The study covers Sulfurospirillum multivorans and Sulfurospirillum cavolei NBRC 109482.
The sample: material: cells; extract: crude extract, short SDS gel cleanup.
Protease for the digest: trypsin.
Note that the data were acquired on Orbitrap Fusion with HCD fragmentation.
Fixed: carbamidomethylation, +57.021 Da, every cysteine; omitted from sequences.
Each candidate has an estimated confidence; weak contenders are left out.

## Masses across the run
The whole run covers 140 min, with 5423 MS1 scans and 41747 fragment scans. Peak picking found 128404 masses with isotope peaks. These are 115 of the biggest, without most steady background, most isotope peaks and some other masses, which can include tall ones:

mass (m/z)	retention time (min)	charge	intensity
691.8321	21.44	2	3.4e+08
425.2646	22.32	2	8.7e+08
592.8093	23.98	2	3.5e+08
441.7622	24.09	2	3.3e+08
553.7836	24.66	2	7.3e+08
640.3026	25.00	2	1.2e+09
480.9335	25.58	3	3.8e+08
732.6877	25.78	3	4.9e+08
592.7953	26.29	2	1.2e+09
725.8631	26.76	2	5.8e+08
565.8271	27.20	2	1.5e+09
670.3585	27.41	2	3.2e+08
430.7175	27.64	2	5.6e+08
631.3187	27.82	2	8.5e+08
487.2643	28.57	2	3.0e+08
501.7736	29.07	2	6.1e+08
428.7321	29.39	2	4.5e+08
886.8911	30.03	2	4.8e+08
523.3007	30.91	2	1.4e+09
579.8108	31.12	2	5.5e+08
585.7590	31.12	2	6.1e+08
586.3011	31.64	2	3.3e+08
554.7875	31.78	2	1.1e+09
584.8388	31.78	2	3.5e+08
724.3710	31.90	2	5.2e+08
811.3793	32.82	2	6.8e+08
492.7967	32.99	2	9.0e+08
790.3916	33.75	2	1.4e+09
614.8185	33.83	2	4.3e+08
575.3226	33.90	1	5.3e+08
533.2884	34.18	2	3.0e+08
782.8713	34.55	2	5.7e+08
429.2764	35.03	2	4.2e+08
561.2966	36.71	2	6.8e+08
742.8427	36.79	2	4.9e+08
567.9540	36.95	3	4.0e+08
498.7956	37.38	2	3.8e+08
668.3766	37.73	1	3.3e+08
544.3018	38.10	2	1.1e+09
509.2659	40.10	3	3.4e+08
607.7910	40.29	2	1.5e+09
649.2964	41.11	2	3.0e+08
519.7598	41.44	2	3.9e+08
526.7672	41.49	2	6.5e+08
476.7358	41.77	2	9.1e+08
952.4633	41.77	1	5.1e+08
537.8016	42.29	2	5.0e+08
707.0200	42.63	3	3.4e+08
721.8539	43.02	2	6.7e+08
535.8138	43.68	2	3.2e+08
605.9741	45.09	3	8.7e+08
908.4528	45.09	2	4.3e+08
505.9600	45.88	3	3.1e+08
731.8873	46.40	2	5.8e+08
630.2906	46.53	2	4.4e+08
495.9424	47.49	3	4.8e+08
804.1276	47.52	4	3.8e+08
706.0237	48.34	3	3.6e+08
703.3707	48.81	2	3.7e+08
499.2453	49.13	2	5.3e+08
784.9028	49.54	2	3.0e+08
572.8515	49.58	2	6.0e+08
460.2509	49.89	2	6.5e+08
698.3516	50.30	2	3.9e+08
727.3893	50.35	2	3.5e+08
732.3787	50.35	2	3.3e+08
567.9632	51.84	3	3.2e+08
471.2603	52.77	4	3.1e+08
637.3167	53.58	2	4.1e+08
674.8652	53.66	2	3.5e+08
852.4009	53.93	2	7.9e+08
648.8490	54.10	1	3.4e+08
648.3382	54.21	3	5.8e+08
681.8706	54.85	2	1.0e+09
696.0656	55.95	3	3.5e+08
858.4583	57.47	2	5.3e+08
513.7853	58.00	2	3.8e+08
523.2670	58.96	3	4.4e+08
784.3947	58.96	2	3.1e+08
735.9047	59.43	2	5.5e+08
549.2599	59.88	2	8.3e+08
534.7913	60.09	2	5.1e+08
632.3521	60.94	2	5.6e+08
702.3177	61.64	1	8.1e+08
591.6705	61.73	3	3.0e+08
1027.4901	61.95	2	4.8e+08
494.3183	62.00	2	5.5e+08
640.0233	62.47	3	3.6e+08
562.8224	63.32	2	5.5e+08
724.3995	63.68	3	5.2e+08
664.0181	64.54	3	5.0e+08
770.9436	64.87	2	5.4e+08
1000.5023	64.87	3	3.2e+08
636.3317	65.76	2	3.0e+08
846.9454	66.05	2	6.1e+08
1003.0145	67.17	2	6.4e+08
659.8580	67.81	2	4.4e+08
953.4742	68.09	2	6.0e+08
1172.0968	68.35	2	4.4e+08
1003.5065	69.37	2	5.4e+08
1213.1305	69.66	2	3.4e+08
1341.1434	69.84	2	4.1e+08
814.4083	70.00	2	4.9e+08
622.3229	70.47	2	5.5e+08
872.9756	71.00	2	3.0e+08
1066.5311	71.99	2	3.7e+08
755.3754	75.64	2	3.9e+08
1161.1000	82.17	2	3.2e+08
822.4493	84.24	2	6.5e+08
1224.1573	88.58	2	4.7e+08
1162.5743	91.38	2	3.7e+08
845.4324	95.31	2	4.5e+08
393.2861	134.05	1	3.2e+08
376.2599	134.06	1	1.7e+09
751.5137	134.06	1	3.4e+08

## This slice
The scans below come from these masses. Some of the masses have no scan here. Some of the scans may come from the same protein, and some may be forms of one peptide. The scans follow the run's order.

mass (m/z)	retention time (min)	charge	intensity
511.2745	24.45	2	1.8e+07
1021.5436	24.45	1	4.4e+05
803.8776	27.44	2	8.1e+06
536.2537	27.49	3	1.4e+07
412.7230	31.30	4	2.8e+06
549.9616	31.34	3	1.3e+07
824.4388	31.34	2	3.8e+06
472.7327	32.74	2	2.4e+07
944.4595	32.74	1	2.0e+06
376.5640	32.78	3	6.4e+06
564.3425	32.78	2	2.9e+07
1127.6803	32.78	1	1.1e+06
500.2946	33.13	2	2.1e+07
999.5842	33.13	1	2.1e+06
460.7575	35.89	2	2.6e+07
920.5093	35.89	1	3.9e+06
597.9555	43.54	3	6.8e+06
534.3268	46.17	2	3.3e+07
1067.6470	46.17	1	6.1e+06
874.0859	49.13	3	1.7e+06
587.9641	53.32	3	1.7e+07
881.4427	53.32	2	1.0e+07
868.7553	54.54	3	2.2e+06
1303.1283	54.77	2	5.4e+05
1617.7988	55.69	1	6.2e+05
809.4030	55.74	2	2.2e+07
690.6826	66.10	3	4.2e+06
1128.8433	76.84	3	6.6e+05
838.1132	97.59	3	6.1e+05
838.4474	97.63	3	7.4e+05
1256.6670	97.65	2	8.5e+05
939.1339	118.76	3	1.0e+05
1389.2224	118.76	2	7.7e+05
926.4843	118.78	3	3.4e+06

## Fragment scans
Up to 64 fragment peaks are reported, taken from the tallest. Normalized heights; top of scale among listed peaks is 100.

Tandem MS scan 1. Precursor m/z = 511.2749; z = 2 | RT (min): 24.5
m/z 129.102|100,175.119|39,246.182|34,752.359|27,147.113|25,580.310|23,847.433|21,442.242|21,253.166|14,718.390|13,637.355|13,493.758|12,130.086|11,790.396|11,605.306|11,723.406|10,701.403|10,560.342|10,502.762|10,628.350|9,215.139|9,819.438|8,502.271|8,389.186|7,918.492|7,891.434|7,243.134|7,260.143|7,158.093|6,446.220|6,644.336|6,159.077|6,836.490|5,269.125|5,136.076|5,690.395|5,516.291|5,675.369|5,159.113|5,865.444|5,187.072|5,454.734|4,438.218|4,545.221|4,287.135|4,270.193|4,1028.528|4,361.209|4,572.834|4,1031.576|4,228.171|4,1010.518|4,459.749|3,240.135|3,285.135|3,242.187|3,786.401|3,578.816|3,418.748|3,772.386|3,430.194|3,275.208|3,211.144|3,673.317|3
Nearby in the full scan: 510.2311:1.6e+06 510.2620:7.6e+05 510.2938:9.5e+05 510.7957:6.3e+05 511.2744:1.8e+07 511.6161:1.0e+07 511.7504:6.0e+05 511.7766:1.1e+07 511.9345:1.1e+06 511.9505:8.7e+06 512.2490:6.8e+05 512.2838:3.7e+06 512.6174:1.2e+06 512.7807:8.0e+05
Best candidate: LRGDYLER - 99%
Matched peaks: 175.119: y1; 580.310: y4; 752.359: y6; 454.734: y7++; 270.193: b2; 442.242: b4; 605.306: b5; 718.390: b6; 847.433: b7; 158.093: y1-NH3; 287.135: y2-NH3; 891.434: y7-NH3; 446.220: y7-NH3++; 253.166: b2-NH3; 690.395: a6; 819.438: a7; 502.271: parent-H2O++; 502.762: parent-NH3++; 136.076: imm. Y

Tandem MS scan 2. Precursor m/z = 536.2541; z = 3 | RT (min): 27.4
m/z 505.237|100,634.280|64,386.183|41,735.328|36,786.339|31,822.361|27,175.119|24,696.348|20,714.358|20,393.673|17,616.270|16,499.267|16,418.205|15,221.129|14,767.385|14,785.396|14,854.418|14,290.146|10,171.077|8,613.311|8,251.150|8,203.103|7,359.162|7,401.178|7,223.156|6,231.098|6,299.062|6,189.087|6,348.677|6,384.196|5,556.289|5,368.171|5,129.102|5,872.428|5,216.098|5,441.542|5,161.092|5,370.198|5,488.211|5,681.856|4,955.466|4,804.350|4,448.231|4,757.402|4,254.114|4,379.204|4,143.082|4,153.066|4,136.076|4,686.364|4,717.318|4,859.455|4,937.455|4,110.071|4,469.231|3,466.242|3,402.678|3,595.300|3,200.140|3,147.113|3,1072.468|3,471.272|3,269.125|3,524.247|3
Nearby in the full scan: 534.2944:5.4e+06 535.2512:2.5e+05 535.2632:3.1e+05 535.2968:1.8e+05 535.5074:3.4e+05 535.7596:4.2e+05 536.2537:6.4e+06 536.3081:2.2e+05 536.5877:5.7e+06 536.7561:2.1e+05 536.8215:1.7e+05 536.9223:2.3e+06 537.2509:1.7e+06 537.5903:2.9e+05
Best candidate: TFHIGGTASTESQDR - 99%
Matched peaks: 175.119: y1; 290.146: y2; 418.205: y3; 505.237: y4; 634.280: y5; 735.328: y6; 368.171: y6++; 822.361: y7; 386.183: b3; 499.267: b4; 556.289: b5; 613.311: b6; 714.358: b7; 785.396: b8; 872.428: b9; 401.178: y3-NH3; 488.211: y4-NH3; 616.270: y5-H2O; 717.318: y6-H2O; 359.162: y6-H2O++; 804.350: y7-H2O; 402.678: y7-H2O++; 595.300: b6-H2O; 696.348: b7-H2O; 348.677: b7-H2O++; 767.385: b8-H2O; 384.196: b8-H2O++; 854.418: b9-H2O; 955.466: b10-H2O; 221.129: a2; 471.272: a4; 686.364: a7; 757.402: a8; 161.092: int(ST-CO); 171.077: int(ST-H2O); 189.087: int(ST); 203.103: int(TE-CO); 216.098: int(SQ); 223.156: int(HI-CO); 231.098: int(TE); 251.150: int(HI); 110.071: imm. H

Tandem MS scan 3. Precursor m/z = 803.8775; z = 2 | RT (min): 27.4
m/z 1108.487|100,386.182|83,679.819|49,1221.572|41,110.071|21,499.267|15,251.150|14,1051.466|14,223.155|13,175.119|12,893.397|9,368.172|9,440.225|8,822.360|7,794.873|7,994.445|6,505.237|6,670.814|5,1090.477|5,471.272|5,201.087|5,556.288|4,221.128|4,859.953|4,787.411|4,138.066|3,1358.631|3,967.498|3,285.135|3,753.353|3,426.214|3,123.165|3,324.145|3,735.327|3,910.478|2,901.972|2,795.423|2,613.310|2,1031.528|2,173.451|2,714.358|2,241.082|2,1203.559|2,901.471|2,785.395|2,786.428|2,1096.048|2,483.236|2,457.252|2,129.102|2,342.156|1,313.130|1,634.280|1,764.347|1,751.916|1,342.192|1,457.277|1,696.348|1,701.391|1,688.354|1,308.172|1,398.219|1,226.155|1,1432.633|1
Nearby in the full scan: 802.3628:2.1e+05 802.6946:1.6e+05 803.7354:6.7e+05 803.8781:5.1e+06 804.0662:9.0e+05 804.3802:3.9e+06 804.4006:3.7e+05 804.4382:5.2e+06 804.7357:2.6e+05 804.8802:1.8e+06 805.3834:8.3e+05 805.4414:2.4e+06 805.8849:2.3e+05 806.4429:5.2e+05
The same neutral mass as scan 2, at another charge and at about the same time. The peaks in common include scan 2's b6, b7, b8, y1, y4, y5, y6 and y7.
Best candidate: TFHIGGTASTESQDR - 99%
Matched peaks: 175.119: y1; 505.237: y4; 634.280: y5; 735.327: y6; 822.360: y7; 893.397: y8; 994.445: y9; 1051.466: y10; 1108.487: y11; 1221.572: y12; 1358.631: y13; 679.819: y13++; 753.353: y14++; 386.182: b3; 499.267: b4; 556.288: b5; 613.310: b6; 714.358: b7; 785.395: b8; 1432.633: b14; 1090.477: y11-H2O; 1203.559: y12-H2O; 670.814: y13-H2O++; 368.172: b3-H2O; 696.348: b7-H2O; 221.128: a2; 471.272: a4; 794.873: parent-H2O++; 223.155: int(HI-CO); 251.150: int(HI); 285.135: int(FH); 308.172: int(HIG); 398.219: int(FHI); 110.071: imm. H

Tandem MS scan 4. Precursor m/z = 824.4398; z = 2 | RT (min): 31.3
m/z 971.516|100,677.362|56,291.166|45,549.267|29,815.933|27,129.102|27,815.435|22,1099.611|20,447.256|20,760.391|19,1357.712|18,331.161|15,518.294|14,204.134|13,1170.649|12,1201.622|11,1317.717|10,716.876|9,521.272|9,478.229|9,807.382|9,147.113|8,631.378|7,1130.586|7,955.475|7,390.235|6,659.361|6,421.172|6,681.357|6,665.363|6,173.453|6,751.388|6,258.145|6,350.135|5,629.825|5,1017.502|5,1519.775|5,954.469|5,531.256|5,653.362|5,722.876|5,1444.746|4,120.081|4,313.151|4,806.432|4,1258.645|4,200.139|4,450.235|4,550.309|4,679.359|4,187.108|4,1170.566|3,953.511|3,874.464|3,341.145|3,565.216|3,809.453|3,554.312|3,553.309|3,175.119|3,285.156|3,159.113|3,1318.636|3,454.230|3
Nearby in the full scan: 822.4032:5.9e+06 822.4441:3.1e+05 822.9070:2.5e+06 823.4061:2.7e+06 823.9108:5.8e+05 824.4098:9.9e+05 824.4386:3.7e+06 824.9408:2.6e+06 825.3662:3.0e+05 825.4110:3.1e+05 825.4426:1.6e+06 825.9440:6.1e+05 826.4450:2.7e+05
Best candidate: KSDFAKPNELAGVSGK - 99%
Matched peaks: 147.113: y1; 204.134: y2; 291.166: y3; 390.235: y4; 447.256: y5; 518.294: y6; 631.378: y7; 874.464: y9; 971.516: y10; 1099.611: y11; 550.309: y11++; 1170.649: y12; 1317.717: y13; 659.361: y13++; 716.876: y14++; 1519.775: y15; 760.391: y15++; 331.161: b3; 478.229: b4; 549.267: b5; 677.362: b6; 1017.502: b9; 1130.586: b10; 1201.622: b11; 1258.645: b12; 629.825: b12++; 1357.712: b13; 679.359: b13++; 1444.746: b14; 722.876: b14++; 751.388: b15++; 129.102: y1-H2O; 187.108: y2-NH3; 953.511: y10-H2O; 313.151: b3-H2O; 531.256: b5-H2O; 450.235: a4; 521.272: a5; 815.435: parent-H2O++; 815.933: parent-NH3++; 200.139: int(AK); 341.145: int(PNE); 350.135: int(SDF); 421.172: int(SDFA); 454.230: int(PNEL); 120.081: imm. F

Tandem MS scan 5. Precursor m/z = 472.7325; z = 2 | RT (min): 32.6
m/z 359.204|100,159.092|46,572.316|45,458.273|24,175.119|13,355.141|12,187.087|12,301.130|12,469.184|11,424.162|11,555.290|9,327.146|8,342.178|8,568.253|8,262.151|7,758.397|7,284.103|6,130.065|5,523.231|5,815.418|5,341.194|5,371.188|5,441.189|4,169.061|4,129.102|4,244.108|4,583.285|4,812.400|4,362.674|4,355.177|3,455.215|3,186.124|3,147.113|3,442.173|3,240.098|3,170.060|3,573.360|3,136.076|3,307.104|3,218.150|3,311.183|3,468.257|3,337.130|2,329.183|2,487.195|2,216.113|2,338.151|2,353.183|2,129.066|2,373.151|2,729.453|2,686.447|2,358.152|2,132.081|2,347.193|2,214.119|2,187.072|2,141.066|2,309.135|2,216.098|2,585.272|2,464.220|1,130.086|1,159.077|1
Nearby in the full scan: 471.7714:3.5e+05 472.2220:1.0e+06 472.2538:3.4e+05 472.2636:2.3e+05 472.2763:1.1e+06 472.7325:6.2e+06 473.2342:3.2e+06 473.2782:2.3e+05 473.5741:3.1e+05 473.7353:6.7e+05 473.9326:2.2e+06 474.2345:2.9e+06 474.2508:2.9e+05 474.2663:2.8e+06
Best candidate: EGWNVPSR - 99%
Matched peaks: 175.119: y1; 262.151: y2; 359.204: y3; 458.273: y4; 572.316: y5; 758.397: y6; 815.418: y7; 187.072: b2; 373.151: b3; 487.195: b4; 341.194: y3-H2O; 342.178: y3-NH3; 555.290: y5-NH3; 371.188: y6-NH3++; 169.061: b2-H2O; 355.141: b3-H2O; 469.184: b4-H2O; 568.253: b5-H2O; 159.077: a2; 464.220: parent-NH3++; 186.124: int(NV-CO); 214.119: int(NV); 216.113: int(GW-CO); 244.108: int(GW); 301.130: int(WN); 358.152: int(GWN); 159.092: imm. W

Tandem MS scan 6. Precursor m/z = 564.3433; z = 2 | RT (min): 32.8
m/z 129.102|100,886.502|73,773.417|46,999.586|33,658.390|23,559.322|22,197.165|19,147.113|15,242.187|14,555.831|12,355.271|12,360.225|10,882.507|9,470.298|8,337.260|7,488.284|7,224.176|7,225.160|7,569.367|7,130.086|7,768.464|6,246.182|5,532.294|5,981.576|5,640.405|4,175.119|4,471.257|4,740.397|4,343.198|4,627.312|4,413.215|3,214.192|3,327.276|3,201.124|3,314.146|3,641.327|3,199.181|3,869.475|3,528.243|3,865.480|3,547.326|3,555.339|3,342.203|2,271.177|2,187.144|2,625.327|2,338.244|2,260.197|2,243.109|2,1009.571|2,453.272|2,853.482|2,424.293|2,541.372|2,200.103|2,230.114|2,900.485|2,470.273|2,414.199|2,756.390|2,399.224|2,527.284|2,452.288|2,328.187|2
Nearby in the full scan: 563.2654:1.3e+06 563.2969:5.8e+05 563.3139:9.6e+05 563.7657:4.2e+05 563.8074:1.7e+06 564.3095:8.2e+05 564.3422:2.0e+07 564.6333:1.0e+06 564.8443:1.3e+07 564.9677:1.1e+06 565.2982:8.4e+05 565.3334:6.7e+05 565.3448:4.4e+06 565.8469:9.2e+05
Best candidate: KLIDVAQNVK - 99%
Matched peaks: 147.113: y1; 246.182: y2; 360.225: y3; 488.284: y4; 559.322: y5; 658.390: y6; 773.417: y7; 886.502: y8; 999.586: y9; 242.187: b2; 355.271: b3; 470.298: b4; 569.367: b5; 640.405: b6; 768.464: b7; 882.507: b8; 981.576: b9; 129.102: y1-H2O; 130.086: y1-NH3; 343.198: y3-NH3; 470.273: y4-H2O; 471.257: y4-NH3; 756.390: y7-NH3; 869.475: y8-NH3; 224.176: b2-H2O; 225.160: b2-NH3; 337.260: b3-H2O; 338.244: b3-NH3; 452.288: b4-H2O; 453.272: b4-NH3; 865.480: b8-NH3; 214.192: a2; 327.276: a3; 541.372: a5; 555.339: parent-H2O++; 555.831: parent-NH3++; 200.103: int(AQ); 243.109: int(QN); 314.146: int(AQN); 328.187: int(IDV); 342.203: int(LID); 399.224: int(IDVA); 413.215: int(VAQN); 414.199: int(DVAQ)

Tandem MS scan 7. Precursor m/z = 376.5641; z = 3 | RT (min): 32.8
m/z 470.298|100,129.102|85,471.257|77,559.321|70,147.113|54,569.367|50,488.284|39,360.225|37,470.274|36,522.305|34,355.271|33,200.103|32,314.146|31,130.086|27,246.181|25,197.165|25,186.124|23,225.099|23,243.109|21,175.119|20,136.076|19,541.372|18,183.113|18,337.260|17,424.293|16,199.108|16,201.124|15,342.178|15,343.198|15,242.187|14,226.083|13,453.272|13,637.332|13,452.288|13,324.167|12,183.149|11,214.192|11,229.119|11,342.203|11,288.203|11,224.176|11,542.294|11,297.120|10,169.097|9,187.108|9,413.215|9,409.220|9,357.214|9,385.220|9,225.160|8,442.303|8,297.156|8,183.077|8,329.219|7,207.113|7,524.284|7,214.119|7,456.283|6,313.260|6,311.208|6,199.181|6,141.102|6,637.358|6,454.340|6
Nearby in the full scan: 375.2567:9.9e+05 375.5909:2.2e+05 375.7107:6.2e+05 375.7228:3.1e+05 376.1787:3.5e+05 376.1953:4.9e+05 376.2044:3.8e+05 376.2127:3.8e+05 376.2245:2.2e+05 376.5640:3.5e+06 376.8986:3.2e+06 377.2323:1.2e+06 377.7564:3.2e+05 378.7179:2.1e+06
Same neutral mass as scan 6, at another charge and at about the same time. Shared peaks include that scan's b3, b4, b5, y1, y2, y3, y4 and y5.
Best candidate: KLIDVAQNVK - 99%
Matched peaks: 147.113: y1; 246.181: y2; 360.225: y3; 488.284: y4; 559.321: y5; 242.187: b2; 355.271: b3; 470.298: b4; 569.367: b5; 129.102: y1-H2O; 130.086: y1-NH3; 343.198: y3-NH3; 470.274: y4-H2O; 471.257: y4-NH3; 542.294: y5-NH3; 224.176: b2-H2O; 225.160: b2-NH3; 337.260: b3-H2O; 452.288: b4-H2O; 453.272: b4-NH3; 214.192: a2; 442.303: a4; 541.372: a5; 186.124: int(NV-CO); 200.103: int(AQ); 201.124: int(ID-CO); 214.119: int(NV); 229.119: int(ID); 243.109: int(QN); 314.146: int(AQN); 342.178: int(QNV); 342.203: int(LID); 413.215: int(VAQN)

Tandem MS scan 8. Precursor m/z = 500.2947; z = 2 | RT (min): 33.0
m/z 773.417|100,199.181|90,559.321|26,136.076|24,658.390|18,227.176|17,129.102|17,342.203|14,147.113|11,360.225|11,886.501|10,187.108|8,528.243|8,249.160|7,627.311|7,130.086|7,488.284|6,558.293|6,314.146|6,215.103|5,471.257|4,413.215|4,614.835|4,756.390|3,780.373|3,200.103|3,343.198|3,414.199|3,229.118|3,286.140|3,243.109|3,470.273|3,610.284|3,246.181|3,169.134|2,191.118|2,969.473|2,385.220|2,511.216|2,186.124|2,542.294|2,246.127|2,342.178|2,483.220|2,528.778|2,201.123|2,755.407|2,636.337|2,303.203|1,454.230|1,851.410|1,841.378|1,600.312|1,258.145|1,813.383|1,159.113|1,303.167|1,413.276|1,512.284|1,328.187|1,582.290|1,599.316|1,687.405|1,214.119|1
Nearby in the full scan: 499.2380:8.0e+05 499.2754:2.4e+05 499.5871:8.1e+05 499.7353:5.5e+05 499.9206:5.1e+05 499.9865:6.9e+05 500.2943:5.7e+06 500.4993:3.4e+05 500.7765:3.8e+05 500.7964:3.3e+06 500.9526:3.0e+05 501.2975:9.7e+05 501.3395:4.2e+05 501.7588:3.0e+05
Against scan 7, the neutral mass is about 128.10 Da lighter. Recurring here: scan 7's y1, y2, y3, y4 and y5. Moved by the same mass: scan 7's b3 to 227.176 (b2 here), b4 to 342.203 (b3 here).
Best candidate: LIDVAQNVK - 99%
Matched peaks: 147.113: y1; 246.181: y2; 360.225: y3; 488.284: y4; 559.321: y5; 658.390: y6; 773.417: y7; 886.501: y8; 227.176: b2; 342.203: b3; 129.102: y1-H2O; 130.086: y1-NH3; 343.198: y3-NH3; 470.273: y4-H2O; 471.257: y4-NH3; 542.294: y5-NH3; 755.407: y7-H2O; 756.390: y7-NH3; 199.181: a2; 186.124: int(NV-CO); 187.108: int(DV-CO); 200.103: int(AQ); 201.123: int(ID-CO); 214.119: int(NV); 215.103: int(DV); 229.118: int(ID); 243.109: int(QN); 286.140: int(DVA); 314.146: int(AQN); 328.187: int(IDV); 342.178: int(QNV); 413.215: int(VAQN); 414.199: int(DVAQ)

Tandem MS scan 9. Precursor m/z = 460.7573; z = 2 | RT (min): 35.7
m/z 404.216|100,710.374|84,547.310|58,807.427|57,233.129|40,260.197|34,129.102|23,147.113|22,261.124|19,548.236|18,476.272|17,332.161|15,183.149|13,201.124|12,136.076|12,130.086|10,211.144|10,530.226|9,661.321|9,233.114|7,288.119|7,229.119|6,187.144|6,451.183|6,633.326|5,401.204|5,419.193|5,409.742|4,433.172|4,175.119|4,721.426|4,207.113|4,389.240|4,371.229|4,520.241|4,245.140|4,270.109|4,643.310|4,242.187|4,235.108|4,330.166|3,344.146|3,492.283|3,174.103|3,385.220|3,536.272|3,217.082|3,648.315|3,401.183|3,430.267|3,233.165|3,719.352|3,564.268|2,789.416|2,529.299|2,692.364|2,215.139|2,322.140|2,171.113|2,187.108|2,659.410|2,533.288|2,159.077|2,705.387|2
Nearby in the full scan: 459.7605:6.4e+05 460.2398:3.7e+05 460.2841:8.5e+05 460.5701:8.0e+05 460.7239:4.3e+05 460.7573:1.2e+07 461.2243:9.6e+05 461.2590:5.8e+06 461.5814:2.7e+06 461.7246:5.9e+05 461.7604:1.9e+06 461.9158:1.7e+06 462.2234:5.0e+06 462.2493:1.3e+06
Best candidate: IPYASELK - 99%
Matched peaks: 147.113: y1; 260.197: y2; 389.240: y3; 476.272: y4; 547.310: y5; 710.374: y6; 807.427: y7; 404.216: y7++; 211.144: b2; 661.321: b6; 129.102: y1-H2O; 130.086: y1-NH3; 242.187: y2-H2O; 371.229: y3-H2O; 529.299: y5-H2O; 692.364: y6-H2O; 789.416: y7-H2O; 643.310: b6-H2O; 183.149: a2; 633.326: a6; 159.077: int(AS); 207.113: int(YA-CO); 217.082: int(SE); 233.129: int(PY-CO); 235.108: int(YA); 261.124: int(PY); 270.109: int(ASE-H2O); 288.119: int(ASE); 322.140: int(YAS); 330.166: int(SEL); 332.161: int(PYA); 401.204: int(ASEL); 419.193: int(PYAS); 451.183: int(YASE); 548.236: int(PYASE); 136.076: imm. Y

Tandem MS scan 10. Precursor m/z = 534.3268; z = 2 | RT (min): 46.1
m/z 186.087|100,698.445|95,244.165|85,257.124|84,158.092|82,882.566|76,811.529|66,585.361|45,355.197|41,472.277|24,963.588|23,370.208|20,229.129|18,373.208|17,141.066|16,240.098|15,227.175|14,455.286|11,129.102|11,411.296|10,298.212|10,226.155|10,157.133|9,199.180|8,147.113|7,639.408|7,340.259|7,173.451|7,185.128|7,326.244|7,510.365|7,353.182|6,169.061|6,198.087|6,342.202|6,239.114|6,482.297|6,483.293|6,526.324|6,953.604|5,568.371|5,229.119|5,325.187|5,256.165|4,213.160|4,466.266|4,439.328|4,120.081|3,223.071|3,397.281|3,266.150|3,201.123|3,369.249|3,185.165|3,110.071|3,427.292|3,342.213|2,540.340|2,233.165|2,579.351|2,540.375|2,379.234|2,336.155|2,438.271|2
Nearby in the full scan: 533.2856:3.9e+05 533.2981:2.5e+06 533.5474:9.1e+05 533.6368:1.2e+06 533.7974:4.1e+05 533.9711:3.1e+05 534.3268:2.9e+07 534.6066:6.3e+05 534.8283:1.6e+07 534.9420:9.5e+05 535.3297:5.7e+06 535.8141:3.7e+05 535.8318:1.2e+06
Best candidate: NAAILLVEPK - 99%
Matched peaks: 147.113: y1; 244.165: y2; 373.208: y3; 472.277: y4; 585.361: y5; 698.445: y6; 811.529: y7; 882.566: y8; 953.604: y9; 186.087: b2; 257.124: b3; 370.208: b4; 483.293: b5; 129.102: y1-H2O; 226.155: y2-H2O; 355.197: y3-H2O; 169.061: b2-NH3; 239.114: b3-H2O; 240.098: b3-NH3; 353.182: b4-NH3; 466.266: b5-NH3; 579.351: b6-NH3; 158.092: a2; 229.129: a3; 342.213: a4; 157.133: int(AI-CO); 185.128: int(AI); 185.165: int(LV-CO); 199.180: int(IL-CO); 201.123: int(VE-CO); 213.160: int(LV); 227.175: int(IL); 229.119: int(VE); 256.165: int(AAI); 298.212: int(AIL); 326.244: int(LLV); 340.259: int(ILL); 342.202: int(LVE); 369.249: int(AAIL); 411.296: int(AILL); 439.328: int(ILLV); 455.286: int(LLVE)

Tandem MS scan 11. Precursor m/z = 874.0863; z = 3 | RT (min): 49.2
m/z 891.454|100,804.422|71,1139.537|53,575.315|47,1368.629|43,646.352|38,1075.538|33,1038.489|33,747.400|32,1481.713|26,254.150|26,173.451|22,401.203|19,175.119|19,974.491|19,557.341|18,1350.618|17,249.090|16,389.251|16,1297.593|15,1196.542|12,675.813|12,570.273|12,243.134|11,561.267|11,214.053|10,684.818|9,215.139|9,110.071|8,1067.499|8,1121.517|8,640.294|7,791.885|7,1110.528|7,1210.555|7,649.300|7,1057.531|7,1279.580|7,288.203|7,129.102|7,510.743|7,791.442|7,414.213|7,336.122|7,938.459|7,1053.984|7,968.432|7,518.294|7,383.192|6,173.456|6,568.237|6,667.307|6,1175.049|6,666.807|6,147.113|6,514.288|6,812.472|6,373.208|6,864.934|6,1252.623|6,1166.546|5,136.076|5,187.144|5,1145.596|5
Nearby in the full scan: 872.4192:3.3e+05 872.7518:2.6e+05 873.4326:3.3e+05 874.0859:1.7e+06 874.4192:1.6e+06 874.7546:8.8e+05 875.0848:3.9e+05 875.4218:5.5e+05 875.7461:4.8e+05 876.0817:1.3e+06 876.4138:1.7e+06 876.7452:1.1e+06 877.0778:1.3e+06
Best candidate: GTIEIDTAHEETAITM[Oxidation]SGTAGETIR - 99%
Matched peaks: 175.119: y1; 288.203: y2; 389.251: y3; 518.294: y4; 575.315: y5; 646.352: y6; 747.400: y7; 804.422: y8; 891.454: y9; 1038.489: y10; 1139.537: y11; 570.273: y11++; 1252.623: y12; 1053.984: y20++; 1110.528: y21++; 1175.049: y22++; 401.203: b4; 514.288: b5; 938.459: b9; 1067.499: b10; 1196.542: b11; 1297.593: b12; 649.300: b12++; 1368.629: b13; 684.818: b13++; 1481.713: b14; 791.885: b15++; 974.491: y10-CH4SO; 510.743: y10-H2O++; 1075.538: y11-CH4SO; 1121.517: y11-H2O; 561.267: y11-H2O++; 254.150: b3-H2O; 383.192: b4-H2O; 1279.580: b12-H2O; 640.294: b12-H2O++; 1350.618: b13-H2O; 675.813: b13-H2O++; 373.208: a4; 187.144: int(TI-CO); 215.139: int(TI); 243.134: int(IE); 249.090: int(TM[Oxidation]); 336.122: int(TM[Oxidation]S); 110.071: imm. H

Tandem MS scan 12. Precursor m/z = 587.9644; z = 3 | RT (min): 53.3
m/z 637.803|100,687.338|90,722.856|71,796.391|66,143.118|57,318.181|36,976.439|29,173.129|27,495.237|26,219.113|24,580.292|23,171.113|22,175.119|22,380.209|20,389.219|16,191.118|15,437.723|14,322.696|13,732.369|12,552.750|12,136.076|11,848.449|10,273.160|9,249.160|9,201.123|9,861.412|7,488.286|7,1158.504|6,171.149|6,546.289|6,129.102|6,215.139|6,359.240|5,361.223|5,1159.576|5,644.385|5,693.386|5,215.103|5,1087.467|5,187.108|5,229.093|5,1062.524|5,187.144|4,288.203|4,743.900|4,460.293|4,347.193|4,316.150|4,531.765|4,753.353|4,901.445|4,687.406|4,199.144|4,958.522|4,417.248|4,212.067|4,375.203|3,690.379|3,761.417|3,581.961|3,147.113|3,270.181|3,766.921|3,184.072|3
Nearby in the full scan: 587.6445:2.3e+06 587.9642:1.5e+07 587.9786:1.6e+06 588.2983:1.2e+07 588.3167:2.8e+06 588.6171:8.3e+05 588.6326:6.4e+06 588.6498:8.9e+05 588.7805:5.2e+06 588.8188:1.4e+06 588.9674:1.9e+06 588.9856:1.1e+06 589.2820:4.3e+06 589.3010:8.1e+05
Best candidate: GIFAVVADDDDREAIR - 99%
Matched peaks: 175.119: y1; 288.203: y2; 359.240: y3; 644.385: y5; 322.696: y5++; 380.209: y6++; 437.723: y7++; 495.237: y8++; 552.750: y9++; 687.338: y12++; 722.856: y13++; 796.391: y14++; 171.113: b2; 318.181: b3; 389.219: b4; 488.286: b5; 637.803: b12++; 1087.467: y9-NH3; 1158.504: y10-NH3; 143.118: a2; 361.223: a4; 460.293: a5; 581.961: parent-H2O+++; 171.149: int(VV-CO); 191.118: int(FA-CO); 199.144: int(VV); 219.113: int(FA); 270.181: int(AVV); 417.248: int(FAVV)

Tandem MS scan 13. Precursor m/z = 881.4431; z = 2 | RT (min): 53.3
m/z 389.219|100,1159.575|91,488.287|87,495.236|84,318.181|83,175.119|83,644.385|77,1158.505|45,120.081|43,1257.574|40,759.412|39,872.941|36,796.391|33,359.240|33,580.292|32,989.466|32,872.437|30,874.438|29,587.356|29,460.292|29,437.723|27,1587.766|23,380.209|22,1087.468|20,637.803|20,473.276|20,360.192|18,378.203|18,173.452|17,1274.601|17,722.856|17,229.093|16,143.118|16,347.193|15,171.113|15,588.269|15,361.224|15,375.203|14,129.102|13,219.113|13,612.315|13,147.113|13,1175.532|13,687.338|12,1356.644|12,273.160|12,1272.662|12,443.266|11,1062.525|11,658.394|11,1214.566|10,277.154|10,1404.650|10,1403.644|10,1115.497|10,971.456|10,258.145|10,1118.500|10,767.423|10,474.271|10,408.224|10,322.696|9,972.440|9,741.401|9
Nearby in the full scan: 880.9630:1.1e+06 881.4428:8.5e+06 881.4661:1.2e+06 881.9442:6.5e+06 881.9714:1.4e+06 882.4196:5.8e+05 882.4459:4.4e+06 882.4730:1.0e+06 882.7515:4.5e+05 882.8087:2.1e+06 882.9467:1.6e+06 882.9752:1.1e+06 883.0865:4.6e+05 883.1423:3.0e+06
The same neutral mass as scan 12, at another charge and at about the same time. The peaks in common include that scan's b12++, y1, y3, y5, y8++, y12++, y13++ and y14++.
Best candidate: GIFAVVADDDDREAIR - 99%
Matched peaks: 175.119: y1; 359.240: y3; 644.385: y5; 759.412: y6; 874.438: y7; 989.466: y8; 495.236: y8++; 1175.532: y10; 588.269: y10++; 687.338: y12++; 722.856: y13++; 796.391: y14++; 171.113: b2; 318.181: b3; 389.219: b4; 488.287: b5; 587.356: b6; 658.394: b7; 1118.500: b11; 1274.601: b12; 637.803: b12++; 1403.644: b13; 1587.766: b15; 741.401: y6-H2O; 971.456: y8-H2O; 972.440: y8-NH3; 1087.468: y9-NH3; 1158.505: y10-NH3; 1356.644: y12-NH3; 1257.574: b12-NH3; 143.118: a2; 361.224: a4; 460.292: a5; 872.437: parent-H2O++; 219.113: int(FA); 120.081: imm. F; 872.941: parent-H2O++ 13C; 1404.650: b13 13C

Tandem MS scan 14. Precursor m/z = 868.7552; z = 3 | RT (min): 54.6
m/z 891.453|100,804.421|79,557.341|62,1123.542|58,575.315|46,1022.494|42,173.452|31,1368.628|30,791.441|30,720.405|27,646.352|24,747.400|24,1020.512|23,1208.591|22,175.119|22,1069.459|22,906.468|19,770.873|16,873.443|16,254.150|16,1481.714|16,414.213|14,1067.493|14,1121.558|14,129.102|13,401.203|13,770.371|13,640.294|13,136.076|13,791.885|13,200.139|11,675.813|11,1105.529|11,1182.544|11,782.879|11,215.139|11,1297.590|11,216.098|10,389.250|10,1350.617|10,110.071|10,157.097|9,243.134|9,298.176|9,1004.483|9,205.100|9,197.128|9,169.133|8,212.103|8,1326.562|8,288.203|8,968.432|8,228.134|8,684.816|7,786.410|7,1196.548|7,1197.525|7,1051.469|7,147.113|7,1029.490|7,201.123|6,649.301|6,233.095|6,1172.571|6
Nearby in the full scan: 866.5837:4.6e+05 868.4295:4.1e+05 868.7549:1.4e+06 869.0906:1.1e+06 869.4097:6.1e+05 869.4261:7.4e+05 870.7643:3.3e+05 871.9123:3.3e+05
Compared with scan 11, this peptide measures about 15.99 Da lighter. Shared peaks include scan 11's y1, y2, y3, y5, y6, y7, y8 and y9. Shifted by that mass: scan 11's y10 to 1022.494, y11 to 1123.542.
Best candidate: GTIEIDTAHEETAITMSGTAGETIR - 99%
Matched peaks: 175.119: y1; 288.203: y2; 389.250: y3; 575.315: y5; 646.352: y6; 747.400: y7; 804.421: y8; 891.453: y9; 1022.494: y10; 1123.542: y11; 401.203: b4; 1067.493: b10; 1196.548: b11; 1297.590: b12; 649.301: b12++; 1368.628: b13; 684.816: b13++; 1481.714: b14; 791.885: b15++; 786.410: y8-H2O; 873.443: y9-H2O; 1004.483: y10-H2O; 1105.529: y11-H2O; 254.150: b3-H2O; 640.294: b12-H2O++; 1350.617: b13-H2O; 675.813: b13-H2O++; 782.879: b15-H2O++; 197.128: int(TI-H2O); 205.100: int(TM-CO); 215.139: int(TI); 233.095: int(TM); 243.134: int(IE); 110.071: imm. H

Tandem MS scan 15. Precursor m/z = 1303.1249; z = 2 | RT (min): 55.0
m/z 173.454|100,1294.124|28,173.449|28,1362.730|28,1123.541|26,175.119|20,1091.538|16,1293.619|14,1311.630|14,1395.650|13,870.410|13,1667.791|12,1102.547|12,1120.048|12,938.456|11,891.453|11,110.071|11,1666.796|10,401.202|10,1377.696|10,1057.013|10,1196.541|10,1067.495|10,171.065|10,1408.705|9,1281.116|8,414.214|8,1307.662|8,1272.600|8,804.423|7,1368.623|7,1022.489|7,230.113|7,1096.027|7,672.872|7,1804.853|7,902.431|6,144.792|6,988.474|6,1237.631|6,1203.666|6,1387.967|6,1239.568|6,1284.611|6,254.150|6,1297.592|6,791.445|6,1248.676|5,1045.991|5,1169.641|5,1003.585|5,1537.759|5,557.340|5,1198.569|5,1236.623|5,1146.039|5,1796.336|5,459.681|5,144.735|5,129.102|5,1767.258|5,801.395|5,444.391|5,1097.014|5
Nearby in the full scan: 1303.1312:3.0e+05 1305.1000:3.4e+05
Best candidate: GTIEIDTAHEETAITMSGTAGETIR via the M+1 peak - 99%
Matched peaks: 175.119: y1; 804.423: y8; 891.453: y9; 1022.489: y10; 1123.541: y11; 1236.623: y12; 1307.662: y13; 1408.705: y14; 1537.759: y15; 1666.796: y16; 902.431: y17++; 988.474: y19++; 1045.991: y20++; 401.202: b4; 801.395: b8; 938.456: b9; 1067.495: b10; 1196.541: b11; 1297.592: b12; 1368.623: b13; 254.150: b3-H2O; 1293.619: parent-H2O++; 1294.124: parent-NH3++; 230.113: int(GTA); 110.071: imm. H; 1237.631: y12 13C; 1667.791: y16 13C

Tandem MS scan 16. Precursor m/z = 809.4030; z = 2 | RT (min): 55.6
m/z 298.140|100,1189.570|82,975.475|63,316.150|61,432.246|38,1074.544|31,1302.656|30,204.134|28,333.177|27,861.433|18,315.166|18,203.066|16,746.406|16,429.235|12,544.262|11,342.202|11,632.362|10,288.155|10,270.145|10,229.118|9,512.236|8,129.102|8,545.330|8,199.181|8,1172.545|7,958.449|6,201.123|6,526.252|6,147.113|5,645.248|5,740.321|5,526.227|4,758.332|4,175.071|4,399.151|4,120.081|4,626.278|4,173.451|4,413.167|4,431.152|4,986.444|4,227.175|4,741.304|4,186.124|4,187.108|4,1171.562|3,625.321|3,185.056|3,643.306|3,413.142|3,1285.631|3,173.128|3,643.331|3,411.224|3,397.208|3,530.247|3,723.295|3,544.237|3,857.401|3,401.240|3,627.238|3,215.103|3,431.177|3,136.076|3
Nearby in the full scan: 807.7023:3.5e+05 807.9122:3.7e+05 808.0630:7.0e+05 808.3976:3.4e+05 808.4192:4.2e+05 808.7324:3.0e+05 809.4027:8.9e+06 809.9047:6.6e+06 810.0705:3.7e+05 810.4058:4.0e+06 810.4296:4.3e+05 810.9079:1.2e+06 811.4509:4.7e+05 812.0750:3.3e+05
Best candidate: DSIIDVNDNSIVEGK - 99%
Matched peaks: 147.113: y1; 204.134: y2; 333.177: y3; 432.246: y4; 545.330: y5; 632.362: y6; 746.406: y7; 861.433: y8; 975.475: y9; 1074.544: y10; 1189.570: y11; 1302.656: y12; 203.066: b2; 316.150: b3; 429.235: b4; 544.262: b5; 643.331: b6; 986.444: b9; 1285.631: b12; 129.102: y1-H2O; 186.124: y2-H2O; 187.108: y2-NH3; 315.166: y3-H2O; 958.449: y9-NH3; 1171.562: y11-H2O; 1172.545: y11-NH3; 185.056: b2-H2O; 298.140: b3-H2O; 411.224: b4-H2O; 526.252: b5-H2O; 625.321: b6-H2O; 175.071: a2; 288.155: a3; 401.240: a4; 173.128: int(SI-CO); 199.181: int(II-CO); 201.123: int(SI); 215.103: int(DV); 227.175: int(II); 229.118: int(ID); 342.202: int(IID); 431.152: int(NDNS)

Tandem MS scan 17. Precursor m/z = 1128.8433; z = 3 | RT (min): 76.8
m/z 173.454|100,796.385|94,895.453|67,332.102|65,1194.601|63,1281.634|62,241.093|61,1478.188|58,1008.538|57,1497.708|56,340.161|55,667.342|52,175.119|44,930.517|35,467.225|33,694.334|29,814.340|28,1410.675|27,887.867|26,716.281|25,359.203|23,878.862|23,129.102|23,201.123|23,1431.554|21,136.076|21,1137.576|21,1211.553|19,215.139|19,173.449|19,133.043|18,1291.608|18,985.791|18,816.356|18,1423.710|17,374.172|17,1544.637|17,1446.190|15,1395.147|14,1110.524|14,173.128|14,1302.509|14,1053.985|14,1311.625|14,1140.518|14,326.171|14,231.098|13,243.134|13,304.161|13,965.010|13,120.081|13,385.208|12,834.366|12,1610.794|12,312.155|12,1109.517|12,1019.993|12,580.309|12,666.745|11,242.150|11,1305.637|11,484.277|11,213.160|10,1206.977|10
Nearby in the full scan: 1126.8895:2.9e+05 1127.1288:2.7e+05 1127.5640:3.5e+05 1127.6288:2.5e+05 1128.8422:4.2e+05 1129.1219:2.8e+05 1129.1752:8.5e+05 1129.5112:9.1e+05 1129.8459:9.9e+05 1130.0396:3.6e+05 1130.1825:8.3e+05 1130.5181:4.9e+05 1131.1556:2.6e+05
Best candidate: VTMDDCGTHEGVEITEISESGELVESLYER - 99%
Matched peaks: 175.119: y1; 304.161: y2; 467.225: y3; 580.309: y4; 667.342: y5; 796.385: y6; 895.453: y7; 1008.538: y8; 1137.576: y9; 1194.601: y10; 1281.634: y11; 1410.675: y12; 1497.708: y13; 1610.794: y14; 201.123: b2; 1302.509: b12; 1431.554: b13; 716.281: b13++; 1544.637: b14; 887.867: b16++; 814.340: b15-H2O++; 878.862: b16-H2O++; 173.128: a2; 213.160: int(LV); 215.139: int(IT); 231.098: int(TE); 243.134: int(EI); 133.043: imm. C(cam); 136.076: imm. Y

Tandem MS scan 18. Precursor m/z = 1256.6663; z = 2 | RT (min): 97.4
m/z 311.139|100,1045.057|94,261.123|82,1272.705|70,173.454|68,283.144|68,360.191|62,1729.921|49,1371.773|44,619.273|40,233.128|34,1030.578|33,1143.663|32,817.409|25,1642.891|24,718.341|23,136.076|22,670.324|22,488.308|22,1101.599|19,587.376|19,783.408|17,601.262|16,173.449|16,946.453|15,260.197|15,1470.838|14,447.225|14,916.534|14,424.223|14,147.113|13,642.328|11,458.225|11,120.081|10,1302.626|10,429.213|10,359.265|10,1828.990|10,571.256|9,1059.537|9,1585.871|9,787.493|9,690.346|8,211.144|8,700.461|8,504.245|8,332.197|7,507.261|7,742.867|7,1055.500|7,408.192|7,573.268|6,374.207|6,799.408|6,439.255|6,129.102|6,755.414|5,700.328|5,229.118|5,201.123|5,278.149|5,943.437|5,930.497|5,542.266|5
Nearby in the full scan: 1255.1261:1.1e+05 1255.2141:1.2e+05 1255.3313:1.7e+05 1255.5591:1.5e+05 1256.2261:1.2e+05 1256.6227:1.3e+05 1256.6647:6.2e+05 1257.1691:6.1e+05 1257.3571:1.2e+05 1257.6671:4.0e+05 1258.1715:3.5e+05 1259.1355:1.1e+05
Best candidate: FYIPYVSGDVVELNESIVEVIK - 99%
Matched peaks: 147.113: y1; 260.197: y2; 359.265: y3; 488.308: y4; 587.376: y5; 700.461: y6; 787.493: y7; 916.534: y8; 1030.578: y9; 1143.663: y10; 1272.705: y11; 1371.773: y12; 1470.838: y13; 1585.871: y14; 1642.891: y15; 1729.921: y16; 1828.990: y17; 1045.057: y19++; 1101.599: y20++; 311.139: b2; 424.223: b3; 783.408: b6; 129.102: y1-H2O; 283.144: a2; 755.414: a6; 201.123: int(SI); 211.144: int(IP); 229.118: int(VE); 233.128: int(PY-CO); 261.123: int(PY); 360.191: int(PYV); 374.207: int(YIP); 447.225: int(PYVS); 504.245: int(PYVSG); 619.273: int(PYVSGD); 120.081: imm. F; 136.076: imm. Y

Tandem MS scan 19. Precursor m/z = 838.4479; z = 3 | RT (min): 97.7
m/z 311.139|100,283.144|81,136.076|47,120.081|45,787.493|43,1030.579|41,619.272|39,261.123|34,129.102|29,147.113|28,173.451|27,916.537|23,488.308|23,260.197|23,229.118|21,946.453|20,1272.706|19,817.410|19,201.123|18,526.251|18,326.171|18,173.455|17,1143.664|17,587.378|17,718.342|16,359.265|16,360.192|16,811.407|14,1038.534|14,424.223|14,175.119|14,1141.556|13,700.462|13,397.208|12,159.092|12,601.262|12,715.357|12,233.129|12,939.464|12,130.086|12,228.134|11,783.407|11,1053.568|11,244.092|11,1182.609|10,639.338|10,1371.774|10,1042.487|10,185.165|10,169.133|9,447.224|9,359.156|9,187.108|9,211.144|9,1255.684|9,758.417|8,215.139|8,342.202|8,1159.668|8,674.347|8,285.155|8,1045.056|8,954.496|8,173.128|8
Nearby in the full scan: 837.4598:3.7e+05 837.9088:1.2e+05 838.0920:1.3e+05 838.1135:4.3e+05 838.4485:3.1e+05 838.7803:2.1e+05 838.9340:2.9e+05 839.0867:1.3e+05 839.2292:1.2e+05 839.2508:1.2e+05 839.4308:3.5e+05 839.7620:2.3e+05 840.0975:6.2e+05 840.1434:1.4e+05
Best candidate: FYIPYVSGDVVELNESIVEVIK via the M+1 peak - 99%
Matched peaks: 147.113: y1; 260.197: y2; 359.265: y3; 488.308: y4; 587.378: y5; 700.462: y6; 787.493: y7; 916.537: y8; 1030.579: y9; 1143.664: y10; 1272.706: y11; 1371.774: y12; 1045.056: y19++; 311.139: b2; 424.223: b3; 783.407: b6; 1042.487: b9; 1141.556: b10; 129.102: y1-H2O; 130.086: y1-NH3; 1255.684: y11-NH3; 283.144: a2; 173.128: int(SI-CO); 187.108: int(VS); 201.123: int(SI); 211.144: int(IP); 228.134: int(LN); 229.118: int(VE); 233.129: int(PY-CO); 244.092: int(NE); 261.123: int(PY); 342.202: int(VEL); 359.156: int(VSGD); 360.192: int(PYV); 447.224: int(PYVS); 619.272: int(PYVSGD); 120.081: imm. F; 136.076: imm. Y

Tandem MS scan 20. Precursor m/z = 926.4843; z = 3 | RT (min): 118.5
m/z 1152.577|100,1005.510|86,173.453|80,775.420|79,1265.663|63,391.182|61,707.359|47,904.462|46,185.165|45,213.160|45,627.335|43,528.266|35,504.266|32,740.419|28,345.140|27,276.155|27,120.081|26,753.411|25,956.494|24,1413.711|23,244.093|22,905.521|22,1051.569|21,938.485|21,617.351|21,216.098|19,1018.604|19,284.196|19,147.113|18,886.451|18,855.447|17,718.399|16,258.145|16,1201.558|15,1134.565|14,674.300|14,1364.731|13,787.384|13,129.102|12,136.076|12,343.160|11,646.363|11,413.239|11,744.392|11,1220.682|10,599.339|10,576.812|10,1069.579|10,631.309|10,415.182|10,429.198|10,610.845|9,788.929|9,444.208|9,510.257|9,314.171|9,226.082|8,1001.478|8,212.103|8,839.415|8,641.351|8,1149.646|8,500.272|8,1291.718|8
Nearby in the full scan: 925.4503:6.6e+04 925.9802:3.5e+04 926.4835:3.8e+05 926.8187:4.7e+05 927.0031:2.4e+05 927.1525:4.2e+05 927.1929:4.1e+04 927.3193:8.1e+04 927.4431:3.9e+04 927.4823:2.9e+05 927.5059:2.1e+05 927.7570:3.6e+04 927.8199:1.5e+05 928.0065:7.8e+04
Best candidate: VLAEDVIDTITNEVLFTEGTLIDEK - 99%
Matched peaks: 147.113: y1; 276.155: y2; 391.182: y3; 504.266: y4; 617.351: y5; 718.399: y6; 775.420: y7; 904.462: y8; 1005.510: y9; 1152.577: y10; 1265.663: y11; 1364.731: y12; 213.160: b2; 284.196: b3; 413.239: b4; 528.266: b5; 627.335: b6; 740.419: b7; 855.447: b8; 956.494: b9; 1069.579: b10; 1413.711: b13; 129.102: y1-H2O; 258.145: y2-H2O; 599.339: y5-H2O; 886.451: y8-H2O; 1134.565: y10-H2O; 510.257: b5-H2O; 938.485: b9-H2O; 1051.569: b10-H2O; 185.165: a2; 500.272: a5; 216.098: int(TN); 226.082: int(NE-H2O); 244.093: int(NE); 314.171: int(LAE); 343.160: int(NEV); 345.140: int(TNE); 415.182: int(AEDV); 429.198: int(LAED); 444.208: int(TNEV); 120.081: imm. F

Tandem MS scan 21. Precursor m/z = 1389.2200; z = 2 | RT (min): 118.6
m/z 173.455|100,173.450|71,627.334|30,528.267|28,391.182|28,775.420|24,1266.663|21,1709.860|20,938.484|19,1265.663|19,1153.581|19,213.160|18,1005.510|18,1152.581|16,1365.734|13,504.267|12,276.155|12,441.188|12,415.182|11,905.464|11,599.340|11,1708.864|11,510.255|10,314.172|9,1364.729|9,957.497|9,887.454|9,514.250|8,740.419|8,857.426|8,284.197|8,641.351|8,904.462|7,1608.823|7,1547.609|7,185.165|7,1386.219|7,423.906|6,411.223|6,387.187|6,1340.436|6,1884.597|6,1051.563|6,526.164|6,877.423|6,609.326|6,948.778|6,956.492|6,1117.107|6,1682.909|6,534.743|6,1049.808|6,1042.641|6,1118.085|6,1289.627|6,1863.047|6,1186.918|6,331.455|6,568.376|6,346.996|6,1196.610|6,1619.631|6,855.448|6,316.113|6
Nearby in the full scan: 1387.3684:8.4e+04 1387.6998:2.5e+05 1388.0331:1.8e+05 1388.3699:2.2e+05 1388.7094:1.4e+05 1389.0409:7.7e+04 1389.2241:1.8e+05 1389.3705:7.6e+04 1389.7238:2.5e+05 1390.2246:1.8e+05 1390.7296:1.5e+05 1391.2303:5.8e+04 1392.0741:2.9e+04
The same neutral mass as scan 20, in a different charge state and at about the same time. Recurring here: that scan's y3, y4, y7, y8, y9, y10, y11 and y12.
Best candidate: VLAEDVIDTITNEVLFTEGTLIDEK - 99%
Matched peaks: 276.155: y2; 391.182: y3; 504.267: y4; 775.420: y7; 904.462: y8; 1005.510: y9; 1152.581: y10; 1265.663: y11; 1364.729: y12; 1708.864: y15; 213.160: b2; 284.197: b3; 528.267: b5; 627.334: b6; 740.419: b7; 855.448: b8; 956.492: b9; 599.340: y5-H2O; 510.255: b5-H2O; 609.326: b6-H2O; 938.484: b9-H2O; 1051.563: b10-H2O; 1266.663: b12-H2O; 1608.823: b15-NH3; 185.165: a2; 314.172: int(LAE); 316.113: int(AED); 415.182: int(AEDV); 1153.581: y10 13C; 1365.734: y12 13C; 1709.860: y15 13C

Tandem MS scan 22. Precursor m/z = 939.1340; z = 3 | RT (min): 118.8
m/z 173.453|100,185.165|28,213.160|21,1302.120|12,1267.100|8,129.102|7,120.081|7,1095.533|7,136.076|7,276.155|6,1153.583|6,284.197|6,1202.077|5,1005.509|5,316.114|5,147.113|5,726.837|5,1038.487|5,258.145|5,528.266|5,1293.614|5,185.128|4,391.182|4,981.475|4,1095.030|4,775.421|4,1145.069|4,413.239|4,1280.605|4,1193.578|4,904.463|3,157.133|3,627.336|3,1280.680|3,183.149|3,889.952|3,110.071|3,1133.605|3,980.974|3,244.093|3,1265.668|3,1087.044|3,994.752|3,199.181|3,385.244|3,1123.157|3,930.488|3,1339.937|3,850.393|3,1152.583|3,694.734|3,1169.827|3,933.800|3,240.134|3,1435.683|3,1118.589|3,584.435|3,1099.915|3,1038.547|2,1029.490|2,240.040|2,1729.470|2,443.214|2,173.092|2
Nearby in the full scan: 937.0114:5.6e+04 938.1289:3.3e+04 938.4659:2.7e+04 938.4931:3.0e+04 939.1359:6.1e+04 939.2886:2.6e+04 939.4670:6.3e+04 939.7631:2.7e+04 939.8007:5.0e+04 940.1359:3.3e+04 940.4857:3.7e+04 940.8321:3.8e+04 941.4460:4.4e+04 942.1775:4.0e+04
Relative to scan 20, this peptide measures about 37.95 Da heavier. Shared peaks include scan 20's y1, y2, y3, y7, y8, y9, y10 and y11.
Best candidate: VLAEDVIDTITNEVLFTEGTLIDEK and a calcium ion in place of two protons (+37.947 Da), position not fixed by the fragments - 90%
Matched peaks: 147.113: y1; 276.155: y2; 391.182: y3; 775.421: y7; 904.463: y8; 1005.509: y9; 1152.583: y10; 1265.668: y11; 980.974: y17++; 1038.487: y18++; 1095.030: y19++; 1202.077: y21++; 1302.120: y23++; 213.160: b2; 284.197: b3; 413.239: b4; 528.266: b5; 627.336: b6; 129.102: y1-H2O; 258.145: y2-H2O; 1029.490: y18-H2O++; 1293.614: y23-NH3++; 185.165: a2; 385.244: a4; 316.114: int(AED); 443.214: int(DVID); 120.081: imm. F; 981.475: y17++ 13C; 1095.533: y19++ 13C

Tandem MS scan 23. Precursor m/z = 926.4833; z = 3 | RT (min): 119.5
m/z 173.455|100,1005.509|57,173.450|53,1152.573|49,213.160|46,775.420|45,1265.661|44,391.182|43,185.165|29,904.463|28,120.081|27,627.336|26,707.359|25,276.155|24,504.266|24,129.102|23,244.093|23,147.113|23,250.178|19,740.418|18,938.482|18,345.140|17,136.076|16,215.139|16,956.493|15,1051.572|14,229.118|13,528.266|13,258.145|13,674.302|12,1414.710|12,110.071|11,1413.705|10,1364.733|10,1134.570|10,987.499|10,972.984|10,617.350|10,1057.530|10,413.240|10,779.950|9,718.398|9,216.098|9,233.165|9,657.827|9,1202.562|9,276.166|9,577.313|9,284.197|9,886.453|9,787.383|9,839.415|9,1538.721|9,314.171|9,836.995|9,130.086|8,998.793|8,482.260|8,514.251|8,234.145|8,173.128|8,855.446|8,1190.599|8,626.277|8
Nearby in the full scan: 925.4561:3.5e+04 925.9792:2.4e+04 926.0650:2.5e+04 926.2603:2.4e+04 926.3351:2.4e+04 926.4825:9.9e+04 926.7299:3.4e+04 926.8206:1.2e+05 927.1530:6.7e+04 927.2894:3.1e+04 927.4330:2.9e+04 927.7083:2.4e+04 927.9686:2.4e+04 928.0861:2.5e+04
Same neutral mass as scan 21, in a different charge state. Shared peaks include scan 21's y3, y4, y7, y8, y9, y10, y11 and y12.
Best candidate: VLAEDVIDTITNEVLFTEGTLIDEK - 99%
Matched peaks: 147.113: y1; 276.155: y2; 391.182: y3; 504.266: y4; 617.350: y5; 718.398: y6; 775.420: y7; 904.463: y8; 1005.509: y9; 1152.573: y10; 1265.661: y11; 1364.733: y12; 213.160: b2; 284.197: b3; 413.240: b4; 528.266: b5; 627.336: b6; 740.418: b7; 855.446: b8; 956.493: b9; 1413.705: b13; 129.102: y1-H2O; 130.086: y1-NH3; 258.145: y2-H2O; 886.453: y8-H2O; 987.499: y9-H2O; 1134.570: y10-H2O; 938.482: b9-H2O; 1051.572: b10-H2O; 185.165: a2; 215.139: int(TI); 216.098: int(TN); 229.118: int(ID); 244.093: int(NE); 314.171: int(LAE); 345.140: int(TNE); 120.081: imm. F; 1414.710: b13 13C

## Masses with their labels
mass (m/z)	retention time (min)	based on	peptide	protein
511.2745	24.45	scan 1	LRGDYLER	rpoC
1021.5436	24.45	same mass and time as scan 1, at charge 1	LRGDYLER	rpoC
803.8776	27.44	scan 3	TFHIGGTASTESQDR	rpoC
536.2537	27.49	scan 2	TFHIGGTASTESQDR	rpoC
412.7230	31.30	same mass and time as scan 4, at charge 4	KSDFAKPNELAGVSGK	rpoC
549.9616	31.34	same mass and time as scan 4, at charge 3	KSDFAKPNELAGVSGK	rpoC
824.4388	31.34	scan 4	KSDFAKPNELAGVSGK	rpoC
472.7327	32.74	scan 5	EGWNVPSR	rpoC
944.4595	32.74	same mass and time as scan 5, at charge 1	EGWNVPSR	rpoC
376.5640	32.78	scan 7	KLIDVAQNVK	rpoC
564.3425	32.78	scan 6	KLIDVAQNVK	rpoC
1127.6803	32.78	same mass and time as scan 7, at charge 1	KLIDVAQNVK	rpoC
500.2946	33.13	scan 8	LIDVAQNVK	rpoC
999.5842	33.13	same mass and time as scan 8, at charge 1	LIDVAQNVK	rpoC
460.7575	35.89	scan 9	IPYASELK	rpoC
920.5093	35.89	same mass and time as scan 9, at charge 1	IPYASELK	rpoC
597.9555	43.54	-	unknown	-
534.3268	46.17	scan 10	NAAILLVEPK	rpoC
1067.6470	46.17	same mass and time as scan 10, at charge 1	NAAILLVEPK	rpoC
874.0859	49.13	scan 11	GTIEIDTAHEETAITM[Oxidation]SGTAGETIR	rpoC
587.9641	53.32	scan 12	GIFAVVADDDDREAIR	rpoC
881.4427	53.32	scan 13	GIFAVVADDDDREAIR	rpoC
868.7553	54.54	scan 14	GTIEIDTAHEETAITMSGTAGETIR	rpoC
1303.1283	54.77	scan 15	GTIEIDTAHEETAITMSGTAGETIR via the M+1 peak	rpoC
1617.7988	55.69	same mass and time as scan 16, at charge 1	DSIIDVNDNSIVEGK	rpoC
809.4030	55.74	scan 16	DSIIDVNDNSIVEGK	rpoC
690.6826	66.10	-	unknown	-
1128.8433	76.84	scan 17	VTMDDCGTHEGVEITEISESGELVESLYER	rpoC
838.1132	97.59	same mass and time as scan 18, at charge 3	FYIPYVSGDVVELNESIVEVIK	rpoC
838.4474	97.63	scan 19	FYIPYVSGDVVELNESIVEVIK via the M+1 peak	rpoC
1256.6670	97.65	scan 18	FYIPYVSGDVVELNESIVEVIK	rpoC
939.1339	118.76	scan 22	VLAEDVIDTITNEVLFTEGTLIDEK with a calcium ion in place of two protons (+37.947 Da); the site is not settled	rpoC
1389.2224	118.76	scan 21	VLAEDVIDTITNEVLFTEGTLIDEK	rpoC
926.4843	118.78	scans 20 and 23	VLAEDVIDTITNEVLFTEGTLIDEK	rpoC

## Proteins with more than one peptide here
- Scans 1, 2, 3, 4, 5, 6, 7, 8, 9, 10, 11, 12, 13, 14, 15, 16, 17, 18, 19, 20, 21, 22 and 23: 14 peptides of DNA-directed RNA polymerase subunit beta' (rpoC, A0AA86AKX5). These scans cover residues 785-824, 829-853, 920-934, 966-975, 982-1006, 1011-1026, 1031-1068, 1092-1099, 1113-1128 and 1134-1148 of its 1508 residues.